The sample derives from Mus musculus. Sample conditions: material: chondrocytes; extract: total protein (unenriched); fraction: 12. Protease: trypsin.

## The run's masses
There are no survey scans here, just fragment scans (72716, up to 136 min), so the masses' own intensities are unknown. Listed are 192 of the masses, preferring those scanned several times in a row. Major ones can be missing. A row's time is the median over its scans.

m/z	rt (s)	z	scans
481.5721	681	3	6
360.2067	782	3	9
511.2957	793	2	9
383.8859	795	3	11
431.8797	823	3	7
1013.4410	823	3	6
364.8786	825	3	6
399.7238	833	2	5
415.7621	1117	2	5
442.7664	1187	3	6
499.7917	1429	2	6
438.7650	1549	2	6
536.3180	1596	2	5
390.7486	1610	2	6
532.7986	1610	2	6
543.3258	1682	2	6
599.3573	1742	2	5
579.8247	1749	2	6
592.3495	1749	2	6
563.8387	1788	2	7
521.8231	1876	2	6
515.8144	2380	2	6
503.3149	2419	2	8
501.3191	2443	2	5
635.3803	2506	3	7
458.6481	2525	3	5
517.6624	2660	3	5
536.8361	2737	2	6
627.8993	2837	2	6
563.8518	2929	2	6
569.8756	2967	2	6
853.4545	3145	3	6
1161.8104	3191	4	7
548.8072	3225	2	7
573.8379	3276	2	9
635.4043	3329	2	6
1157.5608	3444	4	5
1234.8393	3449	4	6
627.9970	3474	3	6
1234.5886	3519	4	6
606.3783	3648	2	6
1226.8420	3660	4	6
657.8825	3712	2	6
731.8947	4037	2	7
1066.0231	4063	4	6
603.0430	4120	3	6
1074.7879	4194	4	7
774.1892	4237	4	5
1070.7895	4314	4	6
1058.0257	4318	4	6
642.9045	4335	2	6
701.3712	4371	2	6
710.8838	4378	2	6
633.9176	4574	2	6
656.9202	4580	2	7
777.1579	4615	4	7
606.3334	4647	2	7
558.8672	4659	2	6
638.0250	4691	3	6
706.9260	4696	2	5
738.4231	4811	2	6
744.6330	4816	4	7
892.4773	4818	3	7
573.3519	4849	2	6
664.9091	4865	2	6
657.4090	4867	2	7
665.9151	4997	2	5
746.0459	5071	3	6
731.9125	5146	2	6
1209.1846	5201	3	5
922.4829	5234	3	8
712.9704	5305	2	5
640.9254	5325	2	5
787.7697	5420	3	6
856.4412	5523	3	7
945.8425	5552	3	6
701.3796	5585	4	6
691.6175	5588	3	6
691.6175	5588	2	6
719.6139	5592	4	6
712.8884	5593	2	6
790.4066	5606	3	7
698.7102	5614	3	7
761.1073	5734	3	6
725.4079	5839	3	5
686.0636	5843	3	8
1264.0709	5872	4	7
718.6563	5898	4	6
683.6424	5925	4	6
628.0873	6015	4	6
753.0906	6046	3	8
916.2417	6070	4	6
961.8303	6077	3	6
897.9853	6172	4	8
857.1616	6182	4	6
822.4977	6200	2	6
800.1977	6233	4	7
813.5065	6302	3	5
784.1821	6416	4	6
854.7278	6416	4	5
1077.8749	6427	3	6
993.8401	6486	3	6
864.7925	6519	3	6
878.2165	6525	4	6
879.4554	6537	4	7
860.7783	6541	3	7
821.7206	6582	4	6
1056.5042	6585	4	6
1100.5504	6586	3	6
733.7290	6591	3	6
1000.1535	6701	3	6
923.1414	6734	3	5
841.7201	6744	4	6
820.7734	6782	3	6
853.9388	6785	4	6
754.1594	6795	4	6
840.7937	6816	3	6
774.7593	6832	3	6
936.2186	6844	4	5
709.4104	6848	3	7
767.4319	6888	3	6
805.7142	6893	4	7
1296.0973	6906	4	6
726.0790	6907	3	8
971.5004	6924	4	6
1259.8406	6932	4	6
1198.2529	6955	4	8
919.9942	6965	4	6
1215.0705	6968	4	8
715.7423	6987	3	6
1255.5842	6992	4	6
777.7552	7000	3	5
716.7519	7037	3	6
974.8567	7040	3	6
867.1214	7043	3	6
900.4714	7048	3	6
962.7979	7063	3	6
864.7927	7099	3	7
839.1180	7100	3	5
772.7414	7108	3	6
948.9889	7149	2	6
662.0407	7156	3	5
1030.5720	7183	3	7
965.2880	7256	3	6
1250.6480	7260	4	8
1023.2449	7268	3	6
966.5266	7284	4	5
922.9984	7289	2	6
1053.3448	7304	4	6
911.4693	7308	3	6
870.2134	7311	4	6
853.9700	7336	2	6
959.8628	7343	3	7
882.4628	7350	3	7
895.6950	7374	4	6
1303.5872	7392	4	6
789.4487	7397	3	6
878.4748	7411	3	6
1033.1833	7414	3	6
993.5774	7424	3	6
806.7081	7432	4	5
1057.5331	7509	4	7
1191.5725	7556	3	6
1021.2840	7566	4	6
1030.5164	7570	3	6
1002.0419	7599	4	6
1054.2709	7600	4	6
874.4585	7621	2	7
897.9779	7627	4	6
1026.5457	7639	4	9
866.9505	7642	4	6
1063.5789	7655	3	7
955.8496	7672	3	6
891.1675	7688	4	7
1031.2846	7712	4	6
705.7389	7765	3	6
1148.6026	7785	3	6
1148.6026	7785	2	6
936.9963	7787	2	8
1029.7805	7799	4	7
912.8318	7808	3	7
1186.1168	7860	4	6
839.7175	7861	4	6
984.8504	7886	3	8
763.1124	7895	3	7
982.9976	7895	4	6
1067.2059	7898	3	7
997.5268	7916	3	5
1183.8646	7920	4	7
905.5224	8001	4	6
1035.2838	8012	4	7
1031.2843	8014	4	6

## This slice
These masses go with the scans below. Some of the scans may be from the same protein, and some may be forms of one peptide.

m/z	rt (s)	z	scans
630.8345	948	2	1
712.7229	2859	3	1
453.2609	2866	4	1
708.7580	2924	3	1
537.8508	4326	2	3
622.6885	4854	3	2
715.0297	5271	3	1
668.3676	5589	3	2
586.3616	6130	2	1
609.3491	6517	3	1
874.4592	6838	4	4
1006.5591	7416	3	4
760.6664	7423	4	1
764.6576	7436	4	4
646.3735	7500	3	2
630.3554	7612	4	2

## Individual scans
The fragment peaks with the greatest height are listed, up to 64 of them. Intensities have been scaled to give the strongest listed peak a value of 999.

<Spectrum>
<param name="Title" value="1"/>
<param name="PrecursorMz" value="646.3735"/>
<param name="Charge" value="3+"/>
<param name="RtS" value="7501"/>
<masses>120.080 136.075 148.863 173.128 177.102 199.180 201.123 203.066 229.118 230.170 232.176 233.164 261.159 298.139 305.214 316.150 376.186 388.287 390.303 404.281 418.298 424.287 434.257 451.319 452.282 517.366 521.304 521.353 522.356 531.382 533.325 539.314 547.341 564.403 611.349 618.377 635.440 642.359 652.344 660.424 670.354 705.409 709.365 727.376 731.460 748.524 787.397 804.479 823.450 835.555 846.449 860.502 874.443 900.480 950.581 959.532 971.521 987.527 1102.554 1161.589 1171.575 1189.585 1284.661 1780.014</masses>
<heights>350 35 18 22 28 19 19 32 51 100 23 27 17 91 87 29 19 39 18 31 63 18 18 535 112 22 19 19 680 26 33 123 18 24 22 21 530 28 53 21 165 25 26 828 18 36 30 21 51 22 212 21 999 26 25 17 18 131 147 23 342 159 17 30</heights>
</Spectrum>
Annotation: 120.080 = immonium F | 173.128 = int SI-CO | 201.123 = int SI | 203.066 = int DS | 229.118 = int ID | 233.164 = int FI-CO | 261.159 = int FI | 298.139 = int IDS-H2O | 305.214 = whole tag | 316.150 = int IDS | 376.186 = int FID | 424.287 = a1 | 451.319 = y1 | 452.282 = b1 | 521.304 = b2-H2O | 522.356 = y2 | 539.314 = b2 | 635.440 = y3 | 642.359 = a3 | 652.344 = b3-H2O | 670.354 = b3 | 709.365 = b4-H2O | 727.376 = b4 | 748.524 = y4 | 835.555 = y5 | 846.449 = a5 | 874.443 = b5 | 950.581 = y6 | 959.532 = a6 | 987.527 = b6 | 1102.554 = b7 | 1161.589 = a8 | 1171.575 = b8-H2O | 1189.585 = b8 | 1284.661 = b9-H2O
Proposed sequence: [TMTpro]-FSMGFIDSIIAK[TMTpro] [high]
Source protein: ATP-binding cassette sub-family D member 3 (Abcd3, P55096)

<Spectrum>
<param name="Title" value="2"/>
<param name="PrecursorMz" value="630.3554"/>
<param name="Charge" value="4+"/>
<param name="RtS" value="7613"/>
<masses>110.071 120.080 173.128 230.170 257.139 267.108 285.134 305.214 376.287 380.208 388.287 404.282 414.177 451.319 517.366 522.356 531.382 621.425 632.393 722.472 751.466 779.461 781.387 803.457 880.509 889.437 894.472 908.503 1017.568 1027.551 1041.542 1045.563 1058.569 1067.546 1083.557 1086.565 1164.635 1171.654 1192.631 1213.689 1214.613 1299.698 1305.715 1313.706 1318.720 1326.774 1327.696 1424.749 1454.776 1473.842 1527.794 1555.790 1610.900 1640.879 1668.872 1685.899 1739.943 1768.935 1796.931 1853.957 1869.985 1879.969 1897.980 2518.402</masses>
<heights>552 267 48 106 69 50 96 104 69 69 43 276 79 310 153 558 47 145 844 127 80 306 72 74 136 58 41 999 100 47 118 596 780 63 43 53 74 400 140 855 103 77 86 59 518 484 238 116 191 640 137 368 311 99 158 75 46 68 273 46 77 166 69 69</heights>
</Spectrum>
Annotation: no ion series assigned
Proposed sequence: no peptide assigned

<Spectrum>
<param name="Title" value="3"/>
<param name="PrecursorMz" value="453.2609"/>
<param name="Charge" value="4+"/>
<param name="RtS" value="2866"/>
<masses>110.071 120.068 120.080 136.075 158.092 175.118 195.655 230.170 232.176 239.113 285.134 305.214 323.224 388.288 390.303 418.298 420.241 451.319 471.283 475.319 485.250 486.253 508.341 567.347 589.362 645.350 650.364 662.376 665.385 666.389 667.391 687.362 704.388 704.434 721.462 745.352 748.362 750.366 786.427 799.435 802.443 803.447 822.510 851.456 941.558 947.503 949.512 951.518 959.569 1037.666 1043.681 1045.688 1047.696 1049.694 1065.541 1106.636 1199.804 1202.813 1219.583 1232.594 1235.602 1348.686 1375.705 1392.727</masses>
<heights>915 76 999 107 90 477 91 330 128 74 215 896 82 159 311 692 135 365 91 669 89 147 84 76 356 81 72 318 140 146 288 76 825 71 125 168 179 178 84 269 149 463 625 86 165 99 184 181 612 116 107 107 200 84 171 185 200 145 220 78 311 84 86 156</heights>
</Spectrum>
Annotation: 110.071 = immonium H | 120.080 = immonium F | 158.092 = y1-NH3 | 175.118 = y1 | 239.113 = int HT | 285.134 = int FH | 305.214 = whole tag | 390.303 = a1 | 418.298 = b1 | 471.283 = y5-H2O²⁺ | 475.319 = b2 | 486.253 = b6-NH3²⁺ | 589.362 = b3 | 687.362 = b4-NH3 | 704.388 = b4 | 704.434 = y3-NH3 | 721.462 = y3 | 822.510 = y4 | 851.456 = b5 | 941.558 = y5-H2O | 959.569 = y5 | 1106.636 = y6 | 1375.705 = y9-NH3 | 1392.727 = y9
Proposed sequence: [TMTpro]-LGNDFHTNK[TMTpro]R [high]
Source protein: Small ribosomal subunit protein eS17 (Rps17, P63276)

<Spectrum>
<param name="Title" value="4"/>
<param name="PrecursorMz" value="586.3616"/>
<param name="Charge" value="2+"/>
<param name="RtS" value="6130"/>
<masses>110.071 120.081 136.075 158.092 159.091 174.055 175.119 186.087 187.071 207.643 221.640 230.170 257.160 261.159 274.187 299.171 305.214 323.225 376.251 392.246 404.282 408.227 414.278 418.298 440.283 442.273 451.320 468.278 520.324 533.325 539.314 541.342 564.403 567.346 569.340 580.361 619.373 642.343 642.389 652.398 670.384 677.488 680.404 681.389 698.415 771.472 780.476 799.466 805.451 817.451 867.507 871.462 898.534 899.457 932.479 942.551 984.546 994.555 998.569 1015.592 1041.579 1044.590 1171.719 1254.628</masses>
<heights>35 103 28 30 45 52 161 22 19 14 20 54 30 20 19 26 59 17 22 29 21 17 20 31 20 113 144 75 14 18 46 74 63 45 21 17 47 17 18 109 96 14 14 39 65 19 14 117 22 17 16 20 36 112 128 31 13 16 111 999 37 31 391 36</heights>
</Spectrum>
Annotation: 120.081 = immonium F | 158.092 = y1-NH3 | 175.119 = y1 | 257.160 = y2-NH3 | 274.187 = y2 | 305.214 = whole tag | 392.246 = b1 | 520.324 = y4 | 539.314 = b2 | 652.398 = b3 | 771.472 = a4 | 780.476 = y6 | 799.466 = b4 | 898.534 = b5 | 1171.719 = p
Proposed sequence: [TMTpro]-SFLFVVR [high]
Source protein: Plasminogen activator inhibitor 1 (Serpine1, P22777)

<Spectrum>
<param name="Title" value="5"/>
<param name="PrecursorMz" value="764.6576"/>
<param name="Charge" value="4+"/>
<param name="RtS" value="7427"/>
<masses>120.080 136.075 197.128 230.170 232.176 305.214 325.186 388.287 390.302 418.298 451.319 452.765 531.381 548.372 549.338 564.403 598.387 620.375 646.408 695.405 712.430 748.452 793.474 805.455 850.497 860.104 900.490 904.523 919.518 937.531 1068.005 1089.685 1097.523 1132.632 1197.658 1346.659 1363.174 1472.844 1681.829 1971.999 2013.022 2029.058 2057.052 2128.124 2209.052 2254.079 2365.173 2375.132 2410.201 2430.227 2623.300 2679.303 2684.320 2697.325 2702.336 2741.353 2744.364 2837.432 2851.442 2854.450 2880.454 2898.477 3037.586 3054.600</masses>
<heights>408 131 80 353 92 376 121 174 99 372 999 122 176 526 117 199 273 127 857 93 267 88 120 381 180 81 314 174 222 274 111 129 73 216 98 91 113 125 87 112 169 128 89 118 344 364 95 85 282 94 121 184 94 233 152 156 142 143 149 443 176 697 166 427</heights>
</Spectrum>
Annotation: no ion series assigned
Proposed sequence: unidentified

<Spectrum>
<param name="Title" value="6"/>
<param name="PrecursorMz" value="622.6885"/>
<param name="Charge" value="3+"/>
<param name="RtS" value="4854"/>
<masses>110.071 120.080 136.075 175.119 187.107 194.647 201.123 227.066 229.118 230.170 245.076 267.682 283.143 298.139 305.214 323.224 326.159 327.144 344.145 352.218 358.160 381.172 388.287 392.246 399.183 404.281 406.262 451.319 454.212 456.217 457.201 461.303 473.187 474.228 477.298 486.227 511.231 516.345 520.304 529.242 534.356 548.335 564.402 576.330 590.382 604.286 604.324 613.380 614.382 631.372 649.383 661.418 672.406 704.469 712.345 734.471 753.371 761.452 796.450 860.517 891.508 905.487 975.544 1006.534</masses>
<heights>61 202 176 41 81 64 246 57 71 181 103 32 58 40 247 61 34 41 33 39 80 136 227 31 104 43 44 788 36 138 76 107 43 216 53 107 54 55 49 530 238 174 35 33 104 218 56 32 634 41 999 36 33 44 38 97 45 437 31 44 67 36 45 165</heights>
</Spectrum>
Annotation: 120.080 = immonium F | 136.075 = immonium Y | 201.123 = int DI-CO | 227.066 = int ED-H2O | 229.118 = int DI | 245.076 = int ED | 267.682 = b2²⁺ | 305.214 = whole tag | 344.145 = int EDV | 358.160 = int DIE | 451.319 = y1 | 473.187 = int DIED | 516.345 = b2-H2O | 534.356 = b2 | 548.335 = int K[TMTpro]D | 614.382 = y2 | 631.372 = b3-H2O | 649.383 = b3 | 661.418 = int K[TMTpro]DI | 761.452 = y3 | 860.517 = y4 | 891.508 = b5 | 975.544 = y5 | 1006.534 = b6
Proposed sequence: TK[TMTpro]DIEDVFYK[TMTpro] [high]
Source protein: Serine/arginine-rich splicing factor 1 (Srsf1, Q6PDM2)

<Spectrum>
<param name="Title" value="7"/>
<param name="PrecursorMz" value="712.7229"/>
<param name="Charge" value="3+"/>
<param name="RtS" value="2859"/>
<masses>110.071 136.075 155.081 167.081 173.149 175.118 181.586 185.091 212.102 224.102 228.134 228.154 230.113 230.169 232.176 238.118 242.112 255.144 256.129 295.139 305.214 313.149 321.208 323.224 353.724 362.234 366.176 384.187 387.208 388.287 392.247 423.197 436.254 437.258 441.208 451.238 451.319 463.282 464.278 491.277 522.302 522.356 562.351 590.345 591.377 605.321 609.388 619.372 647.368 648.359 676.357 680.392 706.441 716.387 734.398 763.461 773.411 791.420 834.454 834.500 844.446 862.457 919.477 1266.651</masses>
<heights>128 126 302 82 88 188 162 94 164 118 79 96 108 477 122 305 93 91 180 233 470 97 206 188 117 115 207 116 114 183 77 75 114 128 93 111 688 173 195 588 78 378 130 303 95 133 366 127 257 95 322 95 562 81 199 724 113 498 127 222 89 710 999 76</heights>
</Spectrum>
Annotation: 155.081 = int GP | 167.081 = int PS-H2O | 185.091 = int PS | 212.102 = int GPG | 224.102 = int GPS-H2O | 230.113 = int TQ | 238.118 = int PGT-H2O | 242.112 = int GPS | 256.129 = int PGT | 305.214 = whole tag | 313.149 = int GPGT | 353.724 = y4²⁺ | 362.234 = b1 | 384.187 = int PGTQ | 451.319 = y1 | 463.282 = a2 | 491.277 = b2 | 522.356 = y2 | 562.351 = a3 | 590.345 = b3 | 591.377 = y3-H2O | 609.388 = y3 | 619.372 = a4 | 647.368 = b4 | 706.441 = y4 | 716.387 = b5-H2O | 734.398 = b5 | 763.461 = y5 | 773.411 = b6-H2O | 791.420 = b6 | 834.500 = y6 | 844.446 = b7-H2O | 862.457 = b7 | 919.477 = b8
Proposed sequence: [TMTpro]-GEVGSGAGPGTQAGPSAK[TMTpro] [high]
Source protein: Ubiquitin carboxyl-terminal hydrolase 19 (Usp19, Q3UJD6)

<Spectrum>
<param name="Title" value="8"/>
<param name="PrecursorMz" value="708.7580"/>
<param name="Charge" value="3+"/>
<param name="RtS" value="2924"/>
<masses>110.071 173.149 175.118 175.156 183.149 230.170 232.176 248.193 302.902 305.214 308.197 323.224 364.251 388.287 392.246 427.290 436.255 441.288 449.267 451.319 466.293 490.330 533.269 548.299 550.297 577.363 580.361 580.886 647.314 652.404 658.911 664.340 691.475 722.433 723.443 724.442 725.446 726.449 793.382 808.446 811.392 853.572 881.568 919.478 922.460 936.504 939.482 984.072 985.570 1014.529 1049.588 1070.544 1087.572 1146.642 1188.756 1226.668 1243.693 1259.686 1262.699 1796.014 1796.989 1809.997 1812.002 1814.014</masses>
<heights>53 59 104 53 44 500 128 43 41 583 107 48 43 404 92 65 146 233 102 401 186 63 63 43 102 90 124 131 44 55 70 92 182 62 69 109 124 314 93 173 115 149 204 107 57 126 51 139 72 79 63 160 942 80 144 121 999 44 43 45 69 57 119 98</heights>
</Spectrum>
Annotation: 305.214 = whole tag | 308.197 = int PPL | 364.251 = a1 | 392.246 = b1 | 436.255 = int PPLQ | 441.288 = b3²⁺ | 449.267 = b2 | 451.319 = y1 | 550.297 = int PPLQN | 580.361 = y2 | 658.911 = b7²⁺ | 664.340 = int PPLQNN | 808.446 = y4 | 853.572 = a3 | 881.568 = b3 | 919.478 = y5-NH3 | 936.504 = y5 | 1049.588 = y6 | 1146.642 = y7 | 1188.756 = b6 | 1226.668 = y8-NH3 | 1243.693 = y8
Proposed sequence: [TMTpro]-SGK[TMTpro]PPLQNNEK[TMTpro] [high]
Source protein: ATP-binding cassette sub-family D member 3 (Abcd3, P55096)

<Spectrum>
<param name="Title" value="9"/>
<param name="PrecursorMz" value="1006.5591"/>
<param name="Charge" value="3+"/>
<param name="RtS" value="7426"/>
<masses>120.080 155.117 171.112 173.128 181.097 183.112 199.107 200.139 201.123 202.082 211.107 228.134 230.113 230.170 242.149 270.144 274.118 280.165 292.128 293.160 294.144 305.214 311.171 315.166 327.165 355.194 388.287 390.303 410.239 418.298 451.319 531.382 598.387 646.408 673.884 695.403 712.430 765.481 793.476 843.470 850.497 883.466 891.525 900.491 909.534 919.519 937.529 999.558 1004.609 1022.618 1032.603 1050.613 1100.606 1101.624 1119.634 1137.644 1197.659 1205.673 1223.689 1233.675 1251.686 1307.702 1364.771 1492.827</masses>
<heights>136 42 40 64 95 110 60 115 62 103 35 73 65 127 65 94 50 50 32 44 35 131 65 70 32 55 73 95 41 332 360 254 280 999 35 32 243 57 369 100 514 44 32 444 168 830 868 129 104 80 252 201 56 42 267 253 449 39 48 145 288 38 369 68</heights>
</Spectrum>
Annotation: 120.080 = immonium F | 171.112 = int PT-CO | 173.128 = int SL-CO | 181.097 = int PT-H2O | 183.112 = int SL-H2O | 199.107 = int PT | 200.139 = int NL-CO | 201.123 = int SL | 202.082 = int SN | 228.134 = int NL | 230.113 = int TQ | 242.149 = int LQ | 274.118 = int FGS-H2O | 292.128 = int FGS | 305.214 = whole tag | 315.166 = int LSN | 327.165 = int TQP | 355.194 = int PTVG | 390.303 = a1 | 418.298 = b1 | 451.319 = y1 | 531.382 = b2 | 598.387 = y2 | 646.408 = b3 | 695.403 = y3-NH3 | 712.430 = y3 | 765.481 = a4 | 793.476 = b4 | 843.470 = y4 | 850.497 = b5 | 883.466 = y5-NH3 | 900.491 = y5 | 909.534 = a6 | 919.519 = b6-H2O | 937.529 = b6 | 999.558 = y6 | 1022.618 = a7 | 1032.603 = b7-H2O | 1050.613 = b7 | 1100.606 = y7 | 1119.634 = b8-H2O | 1137.644 = b8 | 1197.659 = y8 | 1223.689 = a9 | 1233.675 = b9-H2O | 1251.686 = b9 | 1307.702 = y9-H2O | 1364.771 = b10 | 1492.827 = b11
Proposed sequence: [TMTpro]-LLDFGSLSNLQVTQPTVGMNFK[TMTpro] [high]
Source protein: Small ribosomal subunit protein eS17 (Rps17, P63276)

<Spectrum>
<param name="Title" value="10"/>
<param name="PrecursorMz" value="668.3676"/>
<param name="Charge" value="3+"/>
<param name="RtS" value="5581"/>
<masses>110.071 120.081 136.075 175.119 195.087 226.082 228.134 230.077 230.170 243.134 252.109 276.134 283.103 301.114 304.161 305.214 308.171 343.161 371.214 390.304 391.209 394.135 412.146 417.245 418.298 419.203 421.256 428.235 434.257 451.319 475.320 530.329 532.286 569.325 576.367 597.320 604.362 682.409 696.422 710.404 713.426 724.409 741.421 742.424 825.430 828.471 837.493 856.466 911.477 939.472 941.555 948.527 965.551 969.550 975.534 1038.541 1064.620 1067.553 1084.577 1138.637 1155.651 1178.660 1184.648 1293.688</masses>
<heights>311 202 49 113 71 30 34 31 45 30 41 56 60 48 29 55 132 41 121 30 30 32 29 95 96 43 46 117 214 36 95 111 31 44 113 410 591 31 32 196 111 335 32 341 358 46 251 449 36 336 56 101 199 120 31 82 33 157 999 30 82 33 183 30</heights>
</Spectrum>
Annotation: 110.071 = immonium H | 136.075 = immonium Y | 175.119 = y1 | 195.087 = int GH | 228.134 = int VQ | 230.077 = int DN | 243.134 = int LE | 304.161 = y2 | 305.214 = whole tag | 308.171 = int LGH | 343.161 = int LDN | 417.245 = y3 | 421.256 = int LGHI | 434.257 = b1 | 530.329 = y4 | 569.325 = a2 | 597.320 = b2 | 682.409 = a3 | 710.404 = b3 | 724.409 = y6 | 825.430 = b4 | 837.493 = y7 | 911.477 = a5 | 939.472 = b5 | 948.527 = y8-NH3 | 965.551 = y8 | 1038.541 = b6 | 1064.620 = y9 | 1178.660 = y10 | 1293.688 = y11
Proposed sequence: [TMTpro]-EYLDNVQLGHILER [high]
Source protein: ATP-binding cassette sub-family D member 3 (Abcd3, P55096)

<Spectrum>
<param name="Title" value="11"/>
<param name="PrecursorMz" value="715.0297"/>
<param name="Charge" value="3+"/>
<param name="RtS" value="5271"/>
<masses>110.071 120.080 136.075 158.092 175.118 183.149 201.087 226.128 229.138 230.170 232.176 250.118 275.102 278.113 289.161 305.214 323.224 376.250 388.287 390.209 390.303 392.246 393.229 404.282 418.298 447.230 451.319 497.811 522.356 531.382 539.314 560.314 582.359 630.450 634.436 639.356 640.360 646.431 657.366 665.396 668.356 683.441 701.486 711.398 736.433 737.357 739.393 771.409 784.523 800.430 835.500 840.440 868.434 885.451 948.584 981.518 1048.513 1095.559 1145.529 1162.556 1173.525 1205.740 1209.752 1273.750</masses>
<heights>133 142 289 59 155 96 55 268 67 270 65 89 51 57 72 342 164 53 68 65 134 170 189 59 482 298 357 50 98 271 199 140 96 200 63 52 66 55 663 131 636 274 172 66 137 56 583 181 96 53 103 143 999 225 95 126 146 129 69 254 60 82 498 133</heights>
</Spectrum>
Annotation: 120.080 = immonium F | 136.075 = immonium Y | 158.092 = y1-NH3 | 175.118 = y1 | 201.087 = int EA | 250.118 = int NY-CO | 278.113 = int NY | 289.161 = y3 | 305.214 = whole tag | 390.209 = y4 | 392.246 = b1 | 447.230 = y5 | 539.314 = b2 | 560.314 = y6 | 639.356 = y7-H2O | 640.360 = a3 | 657.366 = y7 | 668.356 = b3 | 711.398 = a4 | 739.393 = b4 | 771.409 = y8 | 840.440 = a5 | 868.434 = b5 | 885.451 = y9 | 981.518 = b6 | 1048.513 = y10 | 1095.559 = b7 | 1145.529 = y11-NH3 | 1162.556 = y11
Proposed sequence: [TMTpro]-SFEAEINYNNPLGTGGR [high]
Source protein: Ubiquitin carboxyl-terminal hydrolase 19 (Usp19, Q3UJD6)

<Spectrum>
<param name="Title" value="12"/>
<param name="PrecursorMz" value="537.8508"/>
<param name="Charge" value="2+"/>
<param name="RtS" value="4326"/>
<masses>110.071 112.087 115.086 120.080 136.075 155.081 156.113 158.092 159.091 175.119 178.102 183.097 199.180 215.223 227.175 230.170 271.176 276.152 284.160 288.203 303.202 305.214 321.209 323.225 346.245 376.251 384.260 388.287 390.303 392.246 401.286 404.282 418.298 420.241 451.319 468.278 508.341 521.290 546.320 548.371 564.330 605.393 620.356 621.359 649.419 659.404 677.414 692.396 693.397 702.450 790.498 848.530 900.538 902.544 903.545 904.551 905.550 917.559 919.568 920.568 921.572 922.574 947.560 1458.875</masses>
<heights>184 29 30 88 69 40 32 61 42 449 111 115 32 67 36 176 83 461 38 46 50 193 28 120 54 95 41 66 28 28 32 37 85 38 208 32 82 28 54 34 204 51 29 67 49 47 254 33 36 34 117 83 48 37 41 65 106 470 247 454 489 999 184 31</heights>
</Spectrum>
Annotation: no ion series assigned
Proposed sequence: unidentified

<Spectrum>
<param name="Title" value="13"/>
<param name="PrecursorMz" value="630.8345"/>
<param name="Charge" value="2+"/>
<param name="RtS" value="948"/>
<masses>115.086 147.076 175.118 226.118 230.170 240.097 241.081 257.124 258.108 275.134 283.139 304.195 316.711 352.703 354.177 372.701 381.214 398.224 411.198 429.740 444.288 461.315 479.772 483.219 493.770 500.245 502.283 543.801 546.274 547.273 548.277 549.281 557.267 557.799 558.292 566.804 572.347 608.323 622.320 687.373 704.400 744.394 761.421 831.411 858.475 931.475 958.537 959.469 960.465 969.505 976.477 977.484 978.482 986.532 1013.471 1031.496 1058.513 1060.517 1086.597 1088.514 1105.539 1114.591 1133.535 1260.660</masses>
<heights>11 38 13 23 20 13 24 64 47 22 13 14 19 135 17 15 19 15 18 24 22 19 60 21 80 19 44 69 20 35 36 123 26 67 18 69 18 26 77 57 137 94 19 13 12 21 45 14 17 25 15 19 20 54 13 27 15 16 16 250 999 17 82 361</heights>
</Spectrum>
Annotation: 147.076 = y1 | 257.124 = y2-H2O | 258.108 = y2-NH3 | 275.134 = y2 | 283.139 = int GPQ | 354.177 = int PQQ | 372.701 = b4-NH3²⁺ | 381.214 = b4²⁺ | 411.198 = int GPQQ | 429.740 = b5²⁺ | 461.315 = b1 | 483.219 = y4-NH3 | 493.770 = b6²⁺ | 500.245 = y4 | 549.281 = b7-NH3²⁺ | 557.267 = y5 | 557.799 = b7²⁺ | 572.347 = b2-NH3 | 622.320 = p-NH3²⁺ | 687.373 = b3-NH3 | 704.400 = b3 | 744.394 = b4-NH3 | 761.421 = b4 | 858.475 = b5 | 958.537 = a6 | 969.505 = b6-NH3 | 986.532 = b6 | 1086.597 = a7 | 1114.591 = b7 | 1260.660 = p
Proposed sequence: [TMTpro]-RQDGPQQQ [high]
Source protein: Protein FAM98A (Fam98a, Q3TJZ6)

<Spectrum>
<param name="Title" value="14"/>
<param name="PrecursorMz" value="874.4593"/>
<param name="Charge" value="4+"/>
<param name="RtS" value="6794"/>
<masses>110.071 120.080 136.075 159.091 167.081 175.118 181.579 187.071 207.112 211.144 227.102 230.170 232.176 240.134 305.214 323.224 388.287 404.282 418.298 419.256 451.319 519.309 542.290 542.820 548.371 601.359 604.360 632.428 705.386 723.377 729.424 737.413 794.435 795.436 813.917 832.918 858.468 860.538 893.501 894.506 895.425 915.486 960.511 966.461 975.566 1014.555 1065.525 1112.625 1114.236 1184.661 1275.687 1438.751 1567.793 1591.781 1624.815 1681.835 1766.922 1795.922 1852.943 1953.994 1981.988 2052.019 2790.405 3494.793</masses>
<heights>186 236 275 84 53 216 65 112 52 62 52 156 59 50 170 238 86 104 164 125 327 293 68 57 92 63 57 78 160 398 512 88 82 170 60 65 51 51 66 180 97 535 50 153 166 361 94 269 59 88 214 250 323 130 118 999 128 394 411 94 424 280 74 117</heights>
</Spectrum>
Annotation: no ion series assigned
Proposed sequence: no peptide assigned
A peptide near this m/z would explain some peaks: [TMTpro]-ILTVEDHYYEGGIGEAVSAAVVGEPGVTVTR (4+), giving 175.118 = y1 | 632.428 = b3 | 729.424 = y7 | 858.468 = y8 | 860.538 = b5 | 915.486 = y9 | 975.566 = b6 | 1014.555 = y10 | 1112.625 = b7 | 1184.661 = y12 | 1275.687 = b8 | 1438.751 = b9 | 1567.793 = b10 | 1624.815 = b11 | 1681.835 = b12 | 2052.019 = b16

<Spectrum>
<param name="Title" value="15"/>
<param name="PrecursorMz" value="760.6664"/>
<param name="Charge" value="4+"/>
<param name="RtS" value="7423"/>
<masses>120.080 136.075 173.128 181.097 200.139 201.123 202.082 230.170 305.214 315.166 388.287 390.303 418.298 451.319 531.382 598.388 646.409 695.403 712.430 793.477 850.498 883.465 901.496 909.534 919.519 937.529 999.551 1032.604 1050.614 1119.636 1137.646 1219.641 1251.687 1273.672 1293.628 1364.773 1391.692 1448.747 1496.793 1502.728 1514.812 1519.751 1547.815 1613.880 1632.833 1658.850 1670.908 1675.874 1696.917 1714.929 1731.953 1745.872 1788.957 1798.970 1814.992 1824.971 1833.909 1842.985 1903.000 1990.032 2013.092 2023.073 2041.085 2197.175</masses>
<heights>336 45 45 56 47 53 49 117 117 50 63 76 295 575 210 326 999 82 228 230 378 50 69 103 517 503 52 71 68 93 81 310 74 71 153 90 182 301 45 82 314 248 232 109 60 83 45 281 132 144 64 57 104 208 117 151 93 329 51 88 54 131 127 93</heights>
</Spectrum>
Annotation: no ion series assigned
Proposed sequence: unassigned

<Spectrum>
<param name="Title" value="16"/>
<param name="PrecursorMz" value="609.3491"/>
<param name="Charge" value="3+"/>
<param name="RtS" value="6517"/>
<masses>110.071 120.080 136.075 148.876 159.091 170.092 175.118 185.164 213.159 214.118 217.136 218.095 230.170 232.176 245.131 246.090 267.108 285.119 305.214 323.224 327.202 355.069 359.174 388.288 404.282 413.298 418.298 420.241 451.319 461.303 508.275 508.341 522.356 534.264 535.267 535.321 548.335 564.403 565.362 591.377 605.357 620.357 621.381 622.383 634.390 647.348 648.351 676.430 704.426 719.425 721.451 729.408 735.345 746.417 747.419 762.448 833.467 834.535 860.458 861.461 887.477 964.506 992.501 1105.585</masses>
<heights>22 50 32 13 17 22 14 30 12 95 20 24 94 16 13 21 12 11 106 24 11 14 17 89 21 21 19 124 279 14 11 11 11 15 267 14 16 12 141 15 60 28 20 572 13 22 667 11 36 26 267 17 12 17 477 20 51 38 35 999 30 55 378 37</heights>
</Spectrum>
Annotation: 185.164 = int IV-CO | 213.159 = int IV | 214.118 = int VN | 217.136 = int ML-CO | 218.095 = int NM-CO | 245.131 = int ML | 246.090 = int NM | 305.214 = whole tag | 327.202 = int IVN | 359.174 = int NML | 420.241 = b1 | 451.319 = y1 | 535.267 = b2 | 548.335 = y2-NH3 | 565.362 = y2 | 605.357 = y3-NH3 | 620.357 = a3 | 622.383 = y3 | 648.351 = b3 | 704.426 = y4-NH3 | 719.425 = a4 | 721.451 = y4 | 729.408 = b4-H2O | 747.419 = b4 | 833.467 = a5 | 834.535 = y5 | 861.461 = b5 | 964.506 = a6 | 992.501 = b6 | 1105.585 = b7
Proposed sequence: [TMTpro]-N[Deamidated]DIVNMLVGNK[TMTpro] [high]
Source protein: Ras-related protein Rab-18 (Rab18, P35293)

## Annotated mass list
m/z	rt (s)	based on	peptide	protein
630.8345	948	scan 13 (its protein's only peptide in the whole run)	[TMTpro]-RQDGPQQQ	Fam98a (rests on one peptide)
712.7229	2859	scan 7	[TMTpro]-GEVGSGAGPGTQAGPSAK[TMTpro]	Usp19
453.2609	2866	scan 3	[TMTpro]-LGNDFHTNK[TMTpro]R	Rps17
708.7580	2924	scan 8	[TMTpro]-SGK[TMTpro]PPLQNNEK[TMTpro]	Abcd3
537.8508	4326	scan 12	not assigned	-
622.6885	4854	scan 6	TK[TMTpro]DIEDVFYK[TMTpro]	Srsf1
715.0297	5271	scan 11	[TMTpro]-SFEAEINYNNPLGTGGR	Usp19
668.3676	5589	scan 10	[TMTpro]-EYLDNVQLGHILER	Abcd3
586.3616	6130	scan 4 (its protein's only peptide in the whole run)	[TMTpro]-SFLFVVR	Serpine1 (rests on one peptide)
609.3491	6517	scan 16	[TMTpro]-N[Deamidated]DIVNMLVGNK[TMTpro]	Rab18
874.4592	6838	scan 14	not assigned	-
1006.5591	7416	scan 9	[TMTpro]-LLDFGSLSNLQVTQPTVGMNFK[TMTpro]	Rps17
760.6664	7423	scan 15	not assigned	-
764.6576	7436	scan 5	not assigned	-
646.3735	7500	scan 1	[TMTpro]-FSMGFIDSIIAK[TMTpro]	Abcd3
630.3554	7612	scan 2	not assigned	-

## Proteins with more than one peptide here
- Scans 1, 8 and 10: 3 peptides of ATP-binding cassette sub-family D member 3 (Abcd3, P55096). These scans cover residues 40-50, 311-322 and 544-557 of its 659 residues.
- Scans 3 and 9: 2 peptides of Small ribosomal subunit protein eS17 (Rps17, P63276). These scans cover residues 24-33 and 108-129 of its 135 residues.
- Scans 7 and 11: 2 peptides of Ubiquitin carboxyl-terminal hydrolase 19 (Usp19, Q3UJD6). These scans cover residues 189-206 and 571-587 of its 1360 residues.